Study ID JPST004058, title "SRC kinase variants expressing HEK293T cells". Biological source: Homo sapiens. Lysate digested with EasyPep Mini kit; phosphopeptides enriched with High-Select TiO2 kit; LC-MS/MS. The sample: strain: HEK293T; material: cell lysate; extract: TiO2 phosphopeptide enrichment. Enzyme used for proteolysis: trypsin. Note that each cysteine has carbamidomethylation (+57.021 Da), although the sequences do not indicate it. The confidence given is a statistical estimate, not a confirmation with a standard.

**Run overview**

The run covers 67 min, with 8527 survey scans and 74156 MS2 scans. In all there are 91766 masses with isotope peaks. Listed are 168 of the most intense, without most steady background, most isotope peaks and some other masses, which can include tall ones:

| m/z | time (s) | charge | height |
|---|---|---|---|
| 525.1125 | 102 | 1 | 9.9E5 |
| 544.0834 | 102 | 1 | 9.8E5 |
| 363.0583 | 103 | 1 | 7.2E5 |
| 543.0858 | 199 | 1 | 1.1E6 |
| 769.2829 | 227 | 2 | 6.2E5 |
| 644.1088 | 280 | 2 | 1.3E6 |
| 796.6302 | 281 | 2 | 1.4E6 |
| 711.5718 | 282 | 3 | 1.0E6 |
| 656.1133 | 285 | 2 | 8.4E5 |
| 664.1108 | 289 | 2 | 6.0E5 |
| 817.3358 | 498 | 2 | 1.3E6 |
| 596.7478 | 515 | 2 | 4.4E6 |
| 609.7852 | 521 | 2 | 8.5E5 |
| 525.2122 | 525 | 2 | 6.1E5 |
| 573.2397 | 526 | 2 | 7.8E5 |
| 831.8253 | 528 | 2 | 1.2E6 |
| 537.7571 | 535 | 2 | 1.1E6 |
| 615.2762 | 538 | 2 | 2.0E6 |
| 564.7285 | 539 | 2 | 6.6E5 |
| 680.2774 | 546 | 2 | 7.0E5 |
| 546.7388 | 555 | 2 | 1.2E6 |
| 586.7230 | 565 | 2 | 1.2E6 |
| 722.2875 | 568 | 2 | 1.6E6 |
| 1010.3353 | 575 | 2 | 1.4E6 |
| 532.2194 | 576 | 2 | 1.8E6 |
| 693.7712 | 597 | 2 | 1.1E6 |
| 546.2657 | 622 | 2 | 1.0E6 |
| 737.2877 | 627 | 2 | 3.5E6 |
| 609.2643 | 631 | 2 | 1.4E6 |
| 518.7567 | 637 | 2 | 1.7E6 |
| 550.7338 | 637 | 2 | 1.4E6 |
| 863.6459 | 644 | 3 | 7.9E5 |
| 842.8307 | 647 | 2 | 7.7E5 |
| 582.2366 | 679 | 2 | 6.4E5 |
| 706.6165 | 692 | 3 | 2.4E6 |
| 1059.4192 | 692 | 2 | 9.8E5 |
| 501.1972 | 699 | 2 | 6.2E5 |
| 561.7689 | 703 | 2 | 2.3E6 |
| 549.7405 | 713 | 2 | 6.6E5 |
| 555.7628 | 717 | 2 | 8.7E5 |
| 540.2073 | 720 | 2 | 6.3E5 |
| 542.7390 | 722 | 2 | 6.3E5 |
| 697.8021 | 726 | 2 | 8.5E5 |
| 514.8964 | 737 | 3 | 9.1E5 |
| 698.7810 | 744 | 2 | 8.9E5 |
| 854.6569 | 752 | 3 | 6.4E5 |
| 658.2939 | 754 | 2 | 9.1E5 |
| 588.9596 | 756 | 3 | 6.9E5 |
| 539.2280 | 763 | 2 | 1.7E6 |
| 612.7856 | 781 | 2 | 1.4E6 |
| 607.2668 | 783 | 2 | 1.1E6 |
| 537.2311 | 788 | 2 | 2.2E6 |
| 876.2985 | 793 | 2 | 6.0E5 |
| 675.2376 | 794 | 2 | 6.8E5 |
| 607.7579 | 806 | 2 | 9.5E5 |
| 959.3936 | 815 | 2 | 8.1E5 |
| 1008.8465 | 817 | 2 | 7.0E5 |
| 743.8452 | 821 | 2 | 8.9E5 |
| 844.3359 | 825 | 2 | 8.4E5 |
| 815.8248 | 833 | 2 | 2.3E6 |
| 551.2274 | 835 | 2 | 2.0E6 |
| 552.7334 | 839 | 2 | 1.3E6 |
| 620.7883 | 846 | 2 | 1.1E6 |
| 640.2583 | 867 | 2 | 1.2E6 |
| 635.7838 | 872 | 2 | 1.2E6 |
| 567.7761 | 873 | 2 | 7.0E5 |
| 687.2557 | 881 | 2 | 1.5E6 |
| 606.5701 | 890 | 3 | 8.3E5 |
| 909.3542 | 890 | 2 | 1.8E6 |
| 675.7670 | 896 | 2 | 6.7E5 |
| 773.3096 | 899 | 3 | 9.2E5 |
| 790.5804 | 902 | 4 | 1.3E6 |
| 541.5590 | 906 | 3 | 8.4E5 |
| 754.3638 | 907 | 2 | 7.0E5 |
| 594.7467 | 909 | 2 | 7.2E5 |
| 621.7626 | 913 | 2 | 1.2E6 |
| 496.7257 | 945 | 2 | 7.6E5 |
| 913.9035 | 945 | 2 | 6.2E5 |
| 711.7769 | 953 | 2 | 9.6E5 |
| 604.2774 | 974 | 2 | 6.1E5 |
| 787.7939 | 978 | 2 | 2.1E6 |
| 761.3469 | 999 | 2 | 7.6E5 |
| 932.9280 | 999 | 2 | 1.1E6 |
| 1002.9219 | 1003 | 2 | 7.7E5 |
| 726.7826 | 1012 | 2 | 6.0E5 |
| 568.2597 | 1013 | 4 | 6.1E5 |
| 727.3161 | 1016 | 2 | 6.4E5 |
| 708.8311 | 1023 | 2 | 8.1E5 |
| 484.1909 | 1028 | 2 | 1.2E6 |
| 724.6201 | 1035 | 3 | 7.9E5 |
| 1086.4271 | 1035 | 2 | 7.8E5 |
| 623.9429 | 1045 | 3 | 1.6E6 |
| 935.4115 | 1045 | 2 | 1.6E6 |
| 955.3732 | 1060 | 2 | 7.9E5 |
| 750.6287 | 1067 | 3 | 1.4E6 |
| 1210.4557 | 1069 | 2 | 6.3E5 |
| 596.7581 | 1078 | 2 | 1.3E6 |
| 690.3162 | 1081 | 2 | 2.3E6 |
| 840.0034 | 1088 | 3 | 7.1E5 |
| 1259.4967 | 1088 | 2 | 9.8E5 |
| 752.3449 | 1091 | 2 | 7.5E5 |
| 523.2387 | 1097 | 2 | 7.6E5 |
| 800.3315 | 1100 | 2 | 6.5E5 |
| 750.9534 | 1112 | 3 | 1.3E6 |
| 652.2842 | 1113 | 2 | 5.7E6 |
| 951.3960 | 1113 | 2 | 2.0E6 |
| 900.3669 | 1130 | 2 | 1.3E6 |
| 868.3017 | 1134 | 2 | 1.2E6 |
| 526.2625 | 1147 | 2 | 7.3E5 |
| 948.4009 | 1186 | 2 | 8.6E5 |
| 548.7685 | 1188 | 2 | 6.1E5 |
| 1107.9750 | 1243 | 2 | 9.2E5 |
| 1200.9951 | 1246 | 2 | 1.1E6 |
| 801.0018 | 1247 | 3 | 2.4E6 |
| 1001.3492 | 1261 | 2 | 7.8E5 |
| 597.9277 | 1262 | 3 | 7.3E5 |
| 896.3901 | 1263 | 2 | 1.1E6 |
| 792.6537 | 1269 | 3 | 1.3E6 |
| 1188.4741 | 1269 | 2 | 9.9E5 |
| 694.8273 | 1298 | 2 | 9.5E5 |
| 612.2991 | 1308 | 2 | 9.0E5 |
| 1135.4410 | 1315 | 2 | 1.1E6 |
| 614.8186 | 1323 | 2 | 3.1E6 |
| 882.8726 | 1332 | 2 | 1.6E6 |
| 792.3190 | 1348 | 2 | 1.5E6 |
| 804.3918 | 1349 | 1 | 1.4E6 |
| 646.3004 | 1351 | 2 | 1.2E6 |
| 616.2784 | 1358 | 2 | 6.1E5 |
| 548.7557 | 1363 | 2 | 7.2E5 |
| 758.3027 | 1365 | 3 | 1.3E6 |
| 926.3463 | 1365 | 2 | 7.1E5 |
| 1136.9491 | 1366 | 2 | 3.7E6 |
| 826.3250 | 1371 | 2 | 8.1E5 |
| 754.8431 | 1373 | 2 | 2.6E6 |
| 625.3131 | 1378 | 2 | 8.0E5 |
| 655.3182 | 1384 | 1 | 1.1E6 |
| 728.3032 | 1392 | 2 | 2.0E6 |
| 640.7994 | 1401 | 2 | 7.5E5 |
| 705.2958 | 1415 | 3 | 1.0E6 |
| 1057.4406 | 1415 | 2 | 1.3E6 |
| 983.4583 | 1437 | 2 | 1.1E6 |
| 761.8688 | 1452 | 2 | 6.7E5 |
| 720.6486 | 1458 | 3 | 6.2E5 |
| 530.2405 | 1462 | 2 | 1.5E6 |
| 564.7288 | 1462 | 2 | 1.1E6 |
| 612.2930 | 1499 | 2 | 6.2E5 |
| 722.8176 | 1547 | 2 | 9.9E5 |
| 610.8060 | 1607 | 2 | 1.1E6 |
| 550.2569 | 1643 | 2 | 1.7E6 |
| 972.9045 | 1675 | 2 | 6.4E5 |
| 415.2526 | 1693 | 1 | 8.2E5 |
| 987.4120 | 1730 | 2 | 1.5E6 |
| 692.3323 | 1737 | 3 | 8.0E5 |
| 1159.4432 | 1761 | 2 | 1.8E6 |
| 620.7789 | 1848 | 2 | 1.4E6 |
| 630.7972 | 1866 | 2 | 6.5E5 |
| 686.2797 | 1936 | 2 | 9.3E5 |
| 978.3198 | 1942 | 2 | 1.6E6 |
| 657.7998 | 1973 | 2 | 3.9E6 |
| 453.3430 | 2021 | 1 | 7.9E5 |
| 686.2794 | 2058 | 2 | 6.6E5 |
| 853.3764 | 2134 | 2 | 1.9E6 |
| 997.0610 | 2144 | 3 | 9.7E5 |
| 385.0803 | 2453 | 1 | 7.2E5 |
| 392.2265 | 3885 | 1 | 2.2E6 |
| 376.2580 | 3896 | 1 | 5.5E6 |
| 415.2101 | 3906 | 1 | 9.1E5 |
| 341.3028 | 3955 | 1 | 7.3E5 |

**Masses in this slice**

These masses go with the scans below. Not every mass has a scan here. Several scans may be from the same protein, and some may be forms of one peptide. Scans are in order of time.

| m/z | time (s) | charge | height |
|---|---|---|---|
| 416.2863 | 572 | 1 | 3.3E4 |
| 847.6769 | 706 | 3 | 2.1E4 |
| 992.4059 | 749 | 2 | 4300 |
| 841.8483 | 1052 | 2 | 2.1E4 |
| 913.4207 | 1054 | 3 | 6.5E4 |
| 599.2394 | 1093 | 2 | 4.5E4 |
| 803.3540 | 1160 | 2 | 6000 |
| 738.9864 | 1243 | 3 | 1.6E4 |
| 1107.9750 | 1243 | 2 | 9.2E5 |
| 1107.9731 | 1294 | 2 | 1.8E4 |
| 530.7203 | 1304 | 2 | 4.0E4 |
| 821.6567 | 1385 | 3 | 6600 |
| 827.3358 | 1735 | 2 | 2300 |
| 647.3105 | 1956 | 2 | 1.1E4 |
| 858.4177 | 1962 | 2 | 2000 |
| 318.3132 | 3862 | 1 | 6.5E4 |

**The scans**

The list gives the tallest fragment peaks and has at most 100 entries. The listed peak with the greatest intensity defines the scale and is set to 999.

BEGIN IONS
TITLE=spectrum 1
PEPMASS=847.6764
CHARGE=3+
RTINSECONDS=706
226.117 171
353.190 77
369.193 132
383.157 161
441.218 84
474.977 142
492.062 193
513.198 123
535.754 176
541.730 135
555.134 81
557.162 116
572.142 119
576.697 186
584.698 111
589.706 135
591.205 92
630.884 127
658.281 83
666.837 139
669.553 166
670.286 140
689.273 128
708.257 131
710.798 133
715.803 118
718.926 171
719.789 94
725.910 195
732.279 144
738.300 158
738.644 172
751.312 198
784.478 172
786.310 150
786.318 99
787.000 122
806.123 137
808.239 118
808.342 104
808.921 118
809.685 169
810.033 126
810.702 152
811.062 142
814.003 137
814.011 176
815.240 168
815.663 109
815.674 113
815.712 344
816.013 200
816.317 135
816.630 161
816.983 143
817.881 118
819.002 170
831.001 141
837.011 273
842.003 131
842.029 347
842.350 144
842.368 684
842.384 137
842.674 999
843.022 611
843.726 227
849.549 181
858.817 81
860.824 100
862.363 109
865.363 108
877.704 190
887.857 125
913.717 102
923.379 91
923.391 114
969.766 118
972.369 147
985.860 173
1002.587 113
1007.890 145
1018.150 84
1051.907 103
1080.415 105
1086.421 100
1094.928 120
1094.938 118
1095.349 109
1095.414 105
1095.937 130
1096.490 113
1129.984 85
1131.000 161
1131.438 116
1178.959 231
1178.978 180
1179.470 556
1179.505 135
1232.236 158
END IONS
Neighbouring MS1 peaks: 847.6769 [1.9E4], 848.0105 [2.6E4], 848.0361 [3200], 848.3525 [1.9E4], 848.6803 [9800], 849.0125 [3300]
Candidate: SPPASSAASADQHSQS[+79.9663]GSSSDNTER [0.45] or SPPASSAASADQHSQSGS[+79.9663]SSDNTER [0.25] or SPPASSAASADQHS[+79.9663]QSGSSSDNTER [0.15]
The doubt is over which residue is modified.
From: YY1-associated factor 2 (YAF2, Q8IY57)
Assignments under the best match:
751.312 → y14-H3PO4++
786.310 → b16-H2O++
808.342 → y7
842.003 → p-NH3+++
858.817 → b18-NH3++
887.857 → y17-H3PO4++
923.379 → y18-H3PO4++
972.369 → y18++
1007.890 → y19++
1086.421 → y21-NH3++
1094.928 → y21++
1129.984 → y23-H3PO4++
1178.959 → y23++
1179.470 → y23++ 13C

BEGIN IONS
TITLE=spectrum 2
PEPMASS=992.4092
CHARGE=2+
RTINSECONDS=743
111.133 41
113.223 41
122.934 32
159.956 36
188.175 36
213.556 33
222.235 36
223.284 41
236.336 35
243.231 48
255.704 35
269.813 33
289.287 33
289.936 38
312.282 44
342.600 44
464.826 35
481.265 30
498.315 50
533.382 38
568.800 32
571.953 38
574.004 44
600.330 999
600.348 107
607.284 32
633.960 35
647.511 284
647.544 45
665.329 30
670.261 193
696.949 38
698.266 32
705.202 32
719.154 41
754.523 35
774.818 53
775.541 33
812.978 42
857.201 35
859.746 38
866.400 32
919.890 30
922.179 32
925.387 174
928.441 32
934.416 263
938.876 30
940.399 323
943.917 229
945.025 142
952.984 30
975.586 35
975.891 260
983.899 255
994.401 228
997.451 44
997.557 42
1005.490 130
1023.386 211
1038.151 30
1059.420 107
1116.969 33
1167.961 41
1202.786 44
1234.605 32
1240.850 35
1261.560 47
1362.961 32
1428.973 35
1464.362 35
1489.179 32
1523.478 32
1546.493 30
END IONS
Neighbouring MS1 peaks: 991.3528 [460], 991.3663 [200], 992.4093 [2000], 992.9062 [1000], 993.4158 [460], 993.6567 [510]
Candidate: THCVGDSQSSASS[+79.9663]PPATSK [0.45] or THCVGDSQSSAS[+79.9663]SPPATSK [0.10]
The doubt is over which residue is modified.
From: Zinc finger protein 335 (ZNF335, Q9H4Z2), if the peptide is right
Assignments under the best match:
600.330 → y6
670.261 → b6
925.387 → y9
983.899 → p-NH3++
1059.420 → b10

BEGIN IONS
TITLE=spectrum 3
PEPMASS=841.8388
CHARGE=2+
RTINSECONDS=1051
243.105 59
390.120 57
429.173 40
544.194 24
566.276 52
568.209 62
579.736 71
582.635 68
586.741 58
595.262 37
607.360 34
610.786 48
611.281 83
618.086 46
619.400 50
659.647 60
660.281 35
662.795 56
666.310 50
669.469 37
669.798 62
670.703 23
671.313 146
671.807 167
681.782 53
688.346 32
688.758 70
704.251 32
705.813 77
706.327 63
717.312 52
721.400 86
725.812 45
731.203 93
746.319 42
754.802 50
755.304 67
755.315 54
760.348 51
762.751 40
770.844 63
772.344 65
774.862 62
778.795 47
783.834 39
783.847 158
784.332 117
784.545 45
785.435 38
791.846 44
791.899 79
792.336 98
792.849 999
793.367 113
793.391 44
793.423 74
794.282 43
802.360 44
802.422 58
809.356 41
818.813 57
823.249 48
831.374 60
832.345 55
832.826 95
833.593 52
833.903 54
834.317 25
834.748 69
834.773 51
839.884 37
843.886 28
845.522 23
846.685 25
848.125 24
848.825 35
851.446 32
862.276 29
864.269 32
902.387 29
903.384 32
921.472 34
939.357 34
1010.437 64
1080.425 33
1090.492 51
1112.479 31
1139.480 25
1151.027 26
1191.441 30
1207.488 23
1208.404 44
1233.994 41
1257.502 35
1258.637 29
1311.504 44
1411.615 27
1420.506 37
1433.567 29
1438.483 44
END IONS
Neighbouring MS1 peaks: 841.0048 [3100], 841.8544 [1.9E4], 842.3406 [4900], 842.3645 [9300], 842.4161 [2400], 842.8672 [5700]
Candidate: SSSPRGEAS[+79.9663]SLN[+0.9840]GESH [0.30]
From: YY1-associated factor 2 (YAF2, Q8IY57), if the peptide is right
Assignments:
243.105 → y2
429.173 → y4
544.194 → y5
671.807 → b14-H3PO4++
705.813 → y14-H3PO4++
754.802 → y14++
755.304 → b15-H2O++
755.315 → b8-NH3
772.344 → b8
792.849 → p-H3PO4++
832.826 → p-H2O++
939.357 → b9
1139.480 → b11
1311.504 → b13

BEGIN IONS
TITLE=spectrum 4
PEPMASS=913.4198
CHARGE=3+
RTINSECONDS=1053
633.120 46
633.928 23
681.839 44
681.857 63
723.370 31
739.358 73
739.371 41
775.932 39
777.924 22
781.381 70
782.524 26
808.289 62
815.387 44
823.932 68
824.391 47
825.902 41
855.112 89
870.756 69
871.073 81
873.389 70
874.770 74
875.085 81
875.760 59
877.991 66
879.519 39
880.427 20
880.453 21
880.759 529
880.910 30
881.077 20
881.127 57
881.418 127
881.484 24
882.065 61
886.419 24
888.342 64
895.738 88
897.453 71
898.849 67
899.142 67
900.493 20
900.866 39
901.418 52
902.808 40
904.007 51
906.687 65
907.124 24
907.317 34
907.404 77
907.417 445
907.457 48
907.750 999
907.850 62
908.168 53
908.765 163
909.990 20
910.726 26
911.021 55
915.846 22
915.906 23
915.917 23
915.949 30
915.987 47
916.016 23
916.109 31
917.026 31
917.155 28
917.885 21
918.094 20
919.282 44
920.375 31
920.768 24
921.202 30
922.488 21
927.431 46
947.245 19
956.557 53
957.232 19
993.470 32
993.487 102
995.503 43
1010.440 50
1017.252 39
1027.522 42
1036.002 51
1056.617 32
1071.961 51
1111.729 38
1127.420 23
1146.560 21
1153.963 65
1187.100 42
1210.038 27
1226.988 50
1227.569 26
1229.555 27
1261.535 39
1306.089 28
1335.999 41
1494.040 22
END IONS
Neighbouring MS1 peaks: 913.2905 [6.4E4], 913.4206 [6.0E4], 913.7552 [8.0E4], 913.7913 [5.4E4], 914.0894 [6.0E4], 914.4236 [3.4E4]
Candidate: ERPVQSLKTS[+79.9663]RDTS[+79.9663]PSSGSAVSSSK [0.20] or ERPVQSLKT[+79.9663]SRDTS[+79.9663]PSSGSAVSSSK [0.15] or ERPVQS[+79.9663]LKTSRDTS[+79.9663]PSSGSAVSSSK [0.05]
The doubt is over which residue is modified.
From: Periphilin-1 (PPHLN1, Q8NEY8), if the peptide is right
Assignments under the best match:
681.857 → b11++
739.358 → b12++
781.381 → b13-NH3++
824.391 → b14-H3PO4++
873.389 → b14++
880.759 → p-H3PO4+++
900.866 → y17++
907.417 → p-H2O+++
907.750 → p-NH3+++
915.917 → y18-H3PO4++
993.487 → y11
1071.961 → b19-H2O++
1261.535 → y13

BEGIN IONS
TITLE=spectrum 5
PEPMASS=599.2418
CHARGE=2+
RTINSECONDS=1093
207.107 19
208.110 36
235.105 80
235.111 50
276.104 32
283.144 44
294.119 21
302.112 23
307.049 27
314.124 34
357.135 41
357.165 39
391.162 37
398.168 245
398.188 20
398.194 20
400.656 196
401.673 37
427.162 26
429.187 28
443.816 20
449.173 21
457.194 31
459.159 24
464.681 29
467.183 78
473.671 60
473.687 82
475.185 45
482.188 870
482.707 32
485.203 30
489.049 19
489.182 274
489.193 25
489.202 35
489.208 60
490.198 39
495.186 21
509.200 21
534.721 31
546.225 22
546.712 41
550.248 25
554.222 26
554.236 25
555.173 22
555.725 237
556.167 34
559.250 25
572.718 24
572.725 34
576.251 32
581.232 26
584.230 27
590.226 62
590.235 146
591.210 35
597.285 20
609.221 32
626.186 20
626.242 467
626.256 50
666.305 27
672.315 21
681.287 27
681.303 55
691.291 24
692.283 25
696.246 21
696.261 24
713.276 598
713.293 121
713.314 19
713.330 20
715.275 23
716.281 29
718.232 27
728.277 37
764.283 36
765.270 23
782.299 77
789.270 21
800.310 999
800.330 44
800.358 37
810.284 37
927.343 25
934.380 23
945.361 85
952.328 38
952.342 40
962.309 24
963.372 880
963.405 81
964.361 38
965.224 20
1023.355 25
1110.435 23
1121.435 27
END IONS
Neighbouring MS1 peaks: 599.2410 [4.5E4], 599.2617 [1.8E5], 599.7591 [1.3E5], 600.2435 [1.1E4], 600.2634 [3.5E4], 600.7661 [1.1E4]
Candidate: SFYSSHY[+79.9663]AR [0.99]
From: Periphilin-1 (PPHLN1, Q8NEY8)
Assignments:
235.105 → b2
357.135 → y5++
398.168 → b3
400.656 → y6++
467.183 → b4-H2O
473.671 → y7-NH3++
482.188 → y7++
485.203 → b4
489.182 → y3
546.712 → y8-H2O++
550.248 → p-H3PO4++
554.222 → b5-H2O
555.725 → y8++
590.235 → p-H2O++
609.221 → y4-NH3
626.242 → y4
691.291 → b6-H2O
696.246 → y5-NH3
713.276 → y5
782.299 → y6-H2O
800.310 → y6
945.361 → y7-H2O
952.328 → b7
963.372 → y7
1023.355 → b8
1110.435 → y8

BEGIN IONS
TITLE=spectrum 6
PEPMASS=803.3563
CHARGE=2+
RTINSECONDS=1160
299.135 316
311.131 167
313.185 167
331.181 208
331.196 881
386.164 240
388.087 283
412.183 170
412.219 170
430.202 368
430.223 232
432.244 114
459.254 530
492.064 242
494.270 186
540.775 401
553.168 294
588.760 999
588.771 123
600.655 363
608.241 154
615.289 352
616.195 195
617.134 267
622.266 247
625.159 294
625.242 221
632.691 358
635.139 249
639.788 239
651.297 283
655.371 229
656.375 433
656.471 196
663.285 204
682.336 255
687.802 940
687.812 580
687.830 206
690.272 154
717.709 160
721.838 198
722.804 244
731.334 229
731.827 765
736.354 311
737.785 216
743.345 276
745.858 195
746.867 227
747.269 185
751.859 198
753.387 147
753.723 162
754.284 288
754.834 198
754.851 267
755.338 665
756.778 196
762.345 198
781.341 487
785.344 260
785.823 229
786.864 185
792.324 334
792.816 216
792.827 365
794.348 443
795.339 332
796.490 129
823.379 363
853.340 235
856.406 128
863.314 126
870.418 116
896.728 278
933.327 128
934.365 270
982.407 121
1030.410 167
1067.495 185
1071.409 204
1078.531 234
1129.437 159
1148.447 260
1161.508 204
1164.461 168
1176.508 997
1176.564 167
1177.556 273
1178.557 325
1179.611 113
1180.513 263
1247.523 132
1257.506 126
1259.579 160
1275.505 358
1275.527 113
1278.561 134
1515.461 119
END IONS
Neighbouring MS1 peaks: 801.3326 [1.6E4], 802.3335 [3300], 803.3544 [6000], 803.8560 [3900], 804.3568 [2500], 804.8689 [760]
Candidate: GSSPTPPCS[+79.9663]PVQPSK [0.99]
From: Double-stranded RNA-binding protein Staufen homolog 2 (STAU2, Q9NUL3)
Assignments:
311.131 → b4-H2O
313.185 → y3-H2O
331.196 → y3
412.183 → b5-H2O
412.219 → int VQPS
459.254 → y4
588.760 → y10++
655.371 → y6
682.336 → y13-H3PO4++
687.812 → y12++
722.804 → y13-NH3++
731.334 → y13++
794.348 → p-H2O++
853.340 → b9-H3PO4
933.327 → b9-H2O
982.407 → y8
1078.531 → y10-H3PO4
1129.437 → b11-H2O
1176.508 → y10
1257.506 → b12-H2O
1275.505 → b12

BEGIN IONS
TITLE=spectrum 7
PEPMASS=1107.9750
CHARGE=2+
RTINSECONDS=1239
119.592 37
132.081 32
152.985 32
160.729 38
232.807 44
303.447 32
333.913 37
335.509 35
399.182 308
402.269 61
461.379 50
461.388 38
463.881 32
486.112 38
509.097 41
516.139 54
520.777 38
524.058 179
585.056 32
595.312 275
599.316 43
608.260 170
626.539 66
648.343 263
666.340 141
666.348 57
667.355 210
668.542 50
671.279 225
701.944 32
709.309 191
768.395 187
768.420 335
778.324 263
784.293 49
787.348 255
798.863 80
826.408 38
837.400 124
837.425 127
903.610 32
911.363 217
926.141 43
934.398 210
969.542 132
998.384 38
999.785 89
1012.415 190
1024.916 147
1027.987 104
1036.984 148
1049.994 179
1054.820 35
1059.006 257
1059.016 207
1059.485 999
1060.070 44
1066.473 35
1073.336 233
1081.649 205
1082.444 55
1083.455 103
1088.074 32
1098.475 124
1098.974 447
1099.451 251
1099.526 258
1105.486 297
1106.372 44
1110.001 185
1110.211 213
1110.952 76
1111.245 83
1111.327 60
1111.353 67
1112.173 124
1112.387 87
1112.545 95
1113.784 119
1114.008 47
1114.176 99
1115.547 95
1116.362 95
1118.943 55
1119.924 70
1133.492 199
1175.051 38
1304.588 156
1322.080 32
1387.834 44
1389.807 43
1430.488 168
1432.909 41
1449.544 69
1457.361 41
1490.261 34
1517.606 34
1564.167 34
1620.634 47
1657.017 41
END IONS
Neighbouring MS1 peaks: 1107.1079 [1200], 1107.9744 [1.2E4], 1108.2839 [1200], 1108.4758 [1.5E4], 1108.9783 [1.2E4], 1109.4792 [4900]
Candidate: PAETPVATS[+79.9663]PTATDSTSGDSSR [0.65] or PAETPVAT[+79.9663]SPTATDSTSGDSSR [0.10]
The doubt is over which residue is modified.
From: UV excision repair protein RAD23 homolog B (RAD23B, P54727), if the peptide is right
Assignments under the best match:
399.182 → b4
595.312 → b6
608.260 → y6
648.343 → b7-H2O
666.348 → b7
709.309 → y7
778.324 → y8-H2O
911.363 → y9
934.398 → b9
1012.415 → y10
1059.006 → p-H3PO4++
1083.455 → y11
1098.974 → p-H2O++
1099.451 → p-NH3++
1304.588 → b13
1620.634 → y16

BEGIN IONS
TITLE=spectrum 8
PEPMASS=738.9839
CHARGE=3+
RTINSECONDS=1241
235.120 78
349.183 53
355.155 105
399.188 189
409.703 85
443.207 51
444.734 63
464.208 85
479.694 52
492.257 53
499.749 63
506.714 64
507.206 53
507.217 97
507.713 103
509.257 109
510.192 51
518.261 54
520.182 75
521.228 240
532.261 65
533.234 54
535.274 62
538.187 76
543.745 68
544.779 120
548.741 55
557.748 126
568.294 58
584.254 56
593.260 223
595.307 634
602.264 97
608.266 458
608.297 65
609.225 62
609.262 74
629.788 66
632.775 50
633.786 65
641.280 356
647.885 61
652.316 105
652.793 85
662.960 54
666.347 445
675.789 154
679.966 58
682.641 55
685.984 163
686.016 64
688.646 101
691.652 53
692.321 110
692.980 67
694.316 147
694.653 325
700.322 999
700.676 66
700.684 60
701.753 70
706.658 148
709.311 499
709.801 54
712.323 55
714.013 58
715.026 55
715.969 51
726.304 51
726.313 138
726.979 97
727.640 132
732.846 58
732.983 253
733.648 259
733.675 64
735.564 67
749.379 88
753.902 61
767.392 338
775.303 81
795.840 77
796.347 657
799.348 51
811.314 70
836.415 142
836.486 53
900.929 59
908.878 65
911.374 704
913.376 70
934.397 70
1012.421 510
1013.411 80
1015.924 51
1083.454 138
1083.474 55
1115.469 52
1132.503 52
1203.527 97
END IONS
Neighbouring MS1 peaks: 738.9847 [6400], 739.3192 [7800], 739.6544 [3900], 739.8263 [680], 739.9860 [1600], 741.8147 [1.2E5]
Candidate: PAETPVATS[+79.9663]PTATDSTSGDSSR [0.99]
From: UV excision repair protein RAD23 homolog B (RAD23B, P54727)
Assignments:
349.183 → y3
355.155 → y7++
399.188 → b4
464.208 → y4
506.714 → y10++
521.228 → y5
533.234 → y11-H2O++
595.307 → b6
608.266 → y6
632.775 → y13-NH3++
641.280 → y13++
666.347 → b7
675.789 → y14-H3PO4++
709.311 → y7
726.313 → y15-H3PO4++
732.983 → p-H2O+++
749.379 → b8-H2O
767.392 → b8
775.303 → y15++
796.347 → y8
836.415 → b9-H3PO4
908.878 → y18++
911.374 → y9
934.397 → b9
1012.421 → y10
1083.454 → y11
1132.503 → b11
1203.527 → b12

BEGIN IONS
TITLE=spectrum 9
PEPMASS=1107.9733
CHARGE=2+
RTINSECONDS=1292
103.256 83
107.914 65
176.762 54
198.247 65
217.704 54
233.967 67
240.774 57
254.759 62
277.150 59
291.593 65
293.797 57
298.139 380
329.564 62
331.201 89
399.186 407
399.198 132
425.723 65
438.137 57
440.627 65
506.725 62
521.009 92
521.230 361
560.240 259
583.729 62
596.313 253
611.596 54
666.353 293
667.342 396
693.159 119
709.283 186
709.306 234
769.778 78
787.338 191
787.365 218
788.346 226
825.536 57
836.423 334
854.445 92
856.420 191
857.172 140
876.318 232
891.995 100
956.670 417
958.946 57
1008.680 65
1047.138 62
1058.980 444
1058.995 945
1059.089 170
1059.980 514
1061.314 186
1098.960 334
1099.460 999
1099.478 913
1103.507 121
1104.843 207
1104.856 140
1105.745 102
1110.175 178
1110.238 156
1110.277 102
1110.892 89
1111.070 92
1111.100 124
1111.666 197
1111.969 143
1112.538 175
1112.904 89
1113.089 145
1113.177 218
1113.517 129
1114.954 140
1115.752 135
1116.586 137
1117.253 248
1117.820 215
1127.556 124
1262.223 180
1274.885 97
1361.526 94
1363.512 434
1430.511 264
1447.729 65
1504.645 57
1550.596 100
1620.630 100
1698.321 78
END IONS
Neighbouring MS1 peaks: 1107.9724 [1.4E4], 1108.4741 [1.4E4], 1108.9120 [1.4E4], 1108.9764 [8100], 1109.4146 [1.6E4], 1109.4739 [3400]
The same neutral mass as scan 8, at another charge. A modification may sit on another residue here, which would move the fragments between the two sites. Recurring here: scan 8's b4, b7, y5 and y7.
Candidate: PAETPVATSPTATDS[+79.9663]TSGDSSR [0.60] or PAETPVATSPTAT[+79.9663]DSTSGDSSR [0.05]
The doubt is over which residue is modified.
From: UV excision repair protein RAD23 homolog B (RAD23B, P54727), if the peptide is right
Assignments under the best match:
298.139 → b3
399.186 → b4
521.230 → y5
666.353 → b7
709.306 → y7
836.423 → b9-H2O
876.318 → y8
1058.980 → p-H3PO4++
1098.960 → p-H2O++
1099.460 → p-NH3++
1361.526 → y13
1620.630 → y16

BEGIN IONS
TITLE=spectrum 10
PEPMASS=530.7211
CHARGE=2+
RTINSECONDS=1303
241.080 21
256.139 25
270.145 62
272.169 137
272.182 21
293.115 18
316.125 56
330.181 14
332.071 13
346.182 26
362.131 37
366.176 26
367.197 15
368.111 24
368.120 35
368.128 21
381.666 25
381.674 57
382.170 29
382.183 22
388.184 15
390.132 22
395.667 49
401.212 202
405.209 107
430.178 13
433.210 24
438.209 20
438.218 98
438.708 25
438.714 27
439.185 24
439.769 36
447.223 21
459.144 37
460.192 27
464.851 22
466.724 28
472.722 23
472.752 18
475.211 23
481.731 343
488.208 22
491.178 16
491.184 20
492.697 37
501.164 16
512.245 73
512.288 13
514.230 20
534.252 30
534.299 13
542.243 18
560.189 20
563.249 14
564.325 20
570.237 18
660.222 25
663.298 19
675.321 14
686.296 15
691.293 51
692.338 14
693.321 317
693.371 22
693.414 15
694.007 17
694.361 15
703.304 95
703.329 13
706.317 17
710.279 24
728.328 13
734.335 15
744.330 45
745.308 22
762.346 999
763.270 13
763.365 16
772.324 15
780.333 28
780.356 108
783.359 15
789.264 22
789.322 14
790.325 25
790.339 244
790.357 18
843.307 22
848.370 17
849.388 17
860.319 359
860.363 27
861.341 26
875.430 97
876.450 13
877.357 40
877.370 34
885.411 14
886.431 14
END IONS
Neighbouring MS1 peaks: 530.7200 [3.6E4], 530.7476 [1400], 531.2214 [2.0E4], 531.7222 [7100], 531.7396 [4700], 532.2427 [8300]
Candidate: SLS[+79.9663]YEEPR [0.99]
From: mRNA-decapping enzyme 1B (DCP1B, Q8IZD4)
Assignments:
270.145 → b3-H3PO4
272.169 → y2
368.120 → b3
381.674 → y6-H3PO4++
401.212 → y3
433.210 → b4-H3PO4
438.218 → y7-H3PO4++
481.731 → p-H3PO4++
512.245 → y4-H2O
660.222 → b5
691.293 → b6-H3PO4
693.321 → y5
762.346 → y6-H3PO4
789.264 → b6
860.319 → y6
875.430 → y7-H3PO4

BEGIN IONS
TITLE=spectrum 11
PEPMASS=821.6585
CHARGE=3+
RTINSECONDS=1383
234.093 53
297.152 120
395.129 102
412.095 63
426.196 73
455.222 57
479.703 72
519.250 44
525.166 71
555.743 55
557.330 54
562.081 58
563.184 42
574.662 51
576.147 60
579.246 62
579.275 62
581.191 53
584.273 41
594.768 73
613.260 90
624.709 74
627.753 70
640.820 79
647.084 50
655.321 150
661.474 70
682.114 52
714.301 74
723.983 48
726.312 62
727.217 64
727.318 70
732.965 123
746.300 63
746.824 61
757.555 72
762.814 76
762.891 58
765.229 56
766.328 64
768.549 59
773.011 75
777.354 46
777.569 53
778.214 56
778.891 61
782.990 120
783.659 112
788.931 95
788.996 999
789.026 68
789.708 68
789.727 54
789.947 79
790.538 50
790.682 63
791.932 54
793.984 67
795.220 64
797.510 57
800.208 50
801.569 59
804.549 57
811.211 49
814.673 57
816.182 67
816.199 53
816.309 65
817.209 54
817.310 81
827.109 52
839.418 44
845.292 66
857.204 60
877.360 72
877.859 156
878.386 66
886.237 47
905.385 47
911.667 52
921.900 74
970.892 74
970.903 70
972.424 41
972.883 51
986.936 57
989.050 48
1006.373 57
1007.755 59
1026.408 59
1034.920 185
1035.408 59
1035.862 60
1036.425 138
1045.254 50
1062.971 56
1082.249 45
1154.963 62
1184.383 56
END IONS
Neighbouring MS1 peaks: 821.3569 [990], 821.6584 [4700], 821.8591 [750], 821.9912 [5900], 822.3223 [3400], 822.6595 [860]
Candidate: S[+79.9663]VQEGENPDDGVRGSPPEDY[+79.9663]R [0.70] or S[+79.9663]VQEGENPDDGVRGS[+79.9663]PPEDYR [0.20]
The doubt is over which residue is modified.
From: RNA-binding protein 34 (RBM34, P42696)
Assignments under the best match:
297.152 → b3-H3PO4
395.129 → b3
426.196 → b4-H3PO4
563.184 → b5-H2O
581.191 → b5
714.301 → y12++
726.312 → b7-H3PO4
732.965 → y19+++
762.814 → y13-H2O++
788.996 → p-H3PO4+++
877.360 → y15++
1026.408 → y18-NH3++
1034.920 → y18++

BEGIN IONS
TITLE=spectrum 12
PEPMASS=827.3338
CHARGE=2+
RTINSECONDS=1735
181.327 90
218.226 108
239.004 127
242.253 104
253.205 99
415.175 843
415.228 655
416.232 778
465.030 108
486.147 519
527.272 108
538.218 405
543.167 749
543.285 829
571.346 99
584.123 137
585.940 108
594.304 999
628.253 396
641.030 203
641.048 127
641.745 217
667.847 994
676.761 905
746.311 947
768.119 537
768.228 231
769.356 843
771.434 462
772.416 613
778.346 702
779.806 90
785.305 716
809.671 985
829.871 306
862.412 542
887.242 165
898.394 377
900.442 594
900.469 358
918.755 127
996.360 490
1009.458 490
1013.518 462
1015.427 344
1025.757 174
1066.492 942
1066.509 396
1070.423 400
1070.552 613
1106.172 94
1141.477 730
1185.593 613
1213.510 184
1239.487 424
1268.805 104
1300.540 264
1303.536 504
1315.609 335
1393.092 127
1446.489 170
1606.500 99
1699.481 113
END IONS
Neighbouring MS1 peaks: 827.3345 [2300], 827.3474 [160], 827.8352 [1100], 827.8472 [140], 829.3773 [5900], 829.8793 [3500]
Candidate: S[+79.9663]GDEDGLELDGAPGGGK [0.99]
From: Protein RCC2 (RCC2, Q9P258)
Assignments:
415.228 → y5
486.147 → b5-H3PO4
527.272 → y12-NH3++
543.167 → b6-H3PO4
543.285 → y7
584.123 → b5
778.346 → p-H3PO4++
785.305 → b8-H3PO4
898.394 → b9-H3PO4
900.442 → y10
996.360 → b9
1013.518 → y11
1070.423 → b11-H3PO4
1070.552 → y12
1141.477 → b12-H3PO4
1185.593 → y13

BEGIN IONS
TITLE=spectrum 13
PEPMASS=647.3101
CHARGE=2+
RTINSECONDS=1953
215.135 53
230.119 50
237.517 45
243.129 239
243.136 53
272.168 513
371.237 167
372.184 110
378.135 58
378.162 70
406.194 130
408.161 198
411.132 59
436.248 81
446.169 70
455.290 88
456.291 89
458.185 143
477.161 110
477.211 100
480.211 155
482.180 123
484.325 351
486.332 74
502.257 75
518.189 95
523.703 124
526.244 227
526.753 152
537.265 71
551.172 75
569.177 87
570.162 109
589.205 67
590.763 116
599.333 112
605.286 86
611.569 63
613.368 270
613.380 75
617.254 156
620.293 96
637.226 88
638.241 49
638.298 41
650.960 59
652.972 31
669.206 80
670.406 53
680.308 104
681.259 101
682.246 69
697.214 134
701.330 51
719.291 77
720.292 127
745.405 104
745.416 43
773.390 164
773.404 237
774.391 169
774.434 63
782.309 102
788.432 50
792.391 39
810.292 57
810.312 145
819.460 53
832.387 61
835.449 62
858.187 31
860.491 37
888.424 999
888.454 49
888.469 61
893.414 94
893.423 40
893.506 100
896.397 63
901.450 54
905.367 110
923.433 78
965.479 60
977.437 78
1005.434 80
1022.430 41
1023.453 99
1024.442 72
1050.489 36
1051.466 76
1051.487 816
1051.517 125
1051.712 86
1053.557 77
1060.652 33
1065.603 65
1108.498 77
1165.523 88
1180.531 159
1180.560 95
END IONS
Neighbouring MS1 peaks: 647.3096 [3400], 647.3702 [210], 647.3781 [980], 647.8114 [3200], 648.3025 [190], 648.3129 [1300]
Candidate: IEYDCELVPR [0.99]
From: Protein RCC2 (RCC2, Q9P258)
Assignments:
215.135 → a2
243.136 → b2
272.168 → y2
371.237 → y3
406.194 → b3
484.325 → y4
518.189 → int DCEL
526.244 → y8++
590.763 → y9++
613.368 → y5
638.298 → p-H2O++
681.259 → b5
773.404 → y6
810.292 → b6
888.424 → y7
905.367 → b7-H2O
1022.430 → b8
1051.487 → y8
1180.531 → y9

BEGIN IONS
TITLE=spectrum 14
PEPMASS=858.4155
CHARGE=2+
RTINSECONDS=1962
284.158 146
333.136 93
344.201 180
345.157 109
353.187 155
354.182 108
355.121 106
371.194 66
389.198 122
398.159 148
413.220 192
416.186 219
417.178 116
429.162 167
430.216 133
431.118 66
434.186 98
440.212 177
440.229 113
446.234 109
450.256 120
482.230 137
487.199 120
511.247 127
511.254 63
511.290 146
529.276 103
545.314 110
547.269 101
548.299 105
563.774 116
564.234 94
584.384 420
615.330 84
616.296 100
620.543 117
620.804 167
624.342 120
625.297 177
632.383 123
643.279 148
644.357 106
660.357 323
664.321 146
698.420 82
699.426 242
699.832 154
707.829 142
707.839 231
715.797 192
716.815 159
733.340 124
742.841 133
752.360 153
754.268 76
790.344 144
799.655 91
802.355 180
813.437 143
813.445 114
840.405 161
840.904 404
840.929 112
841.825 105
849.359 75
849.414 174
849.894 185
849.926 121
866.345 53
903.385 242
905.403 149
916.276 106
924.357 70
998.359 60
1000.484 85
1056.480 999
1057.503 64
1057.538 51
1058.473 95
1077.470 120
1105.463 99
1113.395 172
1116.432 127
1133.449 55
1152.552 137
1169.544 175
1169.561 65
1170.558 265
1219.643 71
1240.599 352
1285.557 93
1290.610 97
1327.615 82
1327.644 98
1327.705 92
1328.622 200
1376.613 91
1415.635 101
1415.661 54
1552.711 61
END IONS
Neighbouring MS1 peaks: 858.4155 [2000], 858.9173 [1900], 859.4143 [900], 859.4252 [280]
Candidate: ITSSSAIY[+79.9663]DNPNLIK [0.99]
From: mRNA-decapping enzyme 1B (DCP1B, Q8IZD4)
Assignments:
284.158 → b3-H2O
371.194 → b4-H2O
389.198 → b4
547.269 → b6
584.384 → y5
620.804 → y10++
660.357 → b7
664.321 → y11++
698.420 → y6
707.839 → y12++
742.841 → y13-NH3++
813.445 → y7
849.414 → p-H2O++
849.894 → p-NH3++
903.385 → b8
1056.480 → y8
1152.552 → y9-NH3
1169.561 → y9
1240.599 → y10
1327.644 → y11
1552.711 → b14-NH3

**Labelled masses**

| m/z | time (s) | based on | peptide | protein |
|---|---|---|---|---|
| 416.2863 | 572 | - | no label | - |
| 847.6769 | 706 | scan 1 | SPPASSAASADQHSQS[+79.9663]GSSSDNTER (site uncertain) | YAF2 |
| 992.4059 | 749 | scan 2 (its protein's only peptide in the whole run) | THCVGDSQSSASS[+79.9663]PPATSK (only a guess) | ZNF335, if the peptide is right (rests on one peptide) |
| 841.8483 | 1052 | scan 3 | SSSPRGEAS[+79.9663]SLN[+0.9840]GESH (only a guess) | YAF2, if the peptide is right |
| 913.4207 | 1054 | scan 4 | ERPVQSLKTS[+79.9663]RDTS[+79.9663]PSSGSAVSSSK (only a guess) | PPHLN1, if the peptide is right |
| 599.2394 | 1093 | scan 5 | SFYSSHY[+79.9663]AR | PPHLN1 |
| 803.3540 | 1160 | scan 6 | GSSPTPPCS[+79.9663]PVQPSK | STAU2 |
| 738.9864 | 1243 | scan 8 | PAETPVATS[+79.9663]PTATDSTSGDSSR | RAD23B |
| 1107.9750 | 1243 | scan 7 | PAETPVATS[+79.9663]PTATDSTSGDSSR (uncertain) | RAD23B, if the peptide is right |
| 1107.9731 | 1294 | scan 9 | PAETPVATSPTATDS[+79.9663]TSGDSSR (uncertain) | RAD23B, if the peptide is right |
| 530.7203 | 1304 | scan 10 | SLS[+79.9663]YEEPR | DCP1B |
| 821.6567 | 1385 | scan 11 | S[+79.9663]VQEGENPDDGVRGSPPEDY[+79.9663]R (site uncertain) | RBM34 |
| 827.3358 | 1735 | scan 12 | S[+79.9663]GDEDGLELDGAPGGGK | RCC2 |
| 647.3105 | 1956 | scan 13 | IEYDCELVPR | RCC2 |
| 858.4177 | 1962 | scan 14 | ITSSSAIY[+79.9663]DNPNLIK | DCP1B |
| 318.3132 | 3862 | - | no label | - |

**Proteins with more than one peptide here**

- Scans 10 and 14: 2 peptides of mRNA-decapping enzyme 1B (DCP1B, Q8IZD4). These scans cover residues 184-198 and 273-280 of its 617 residues.
- Scans 12 and 13: 2 peptides of Protein RCC2 (RCC2, Q9P258). These scans cover residues 51-67 and 301-310 of its 522 residues.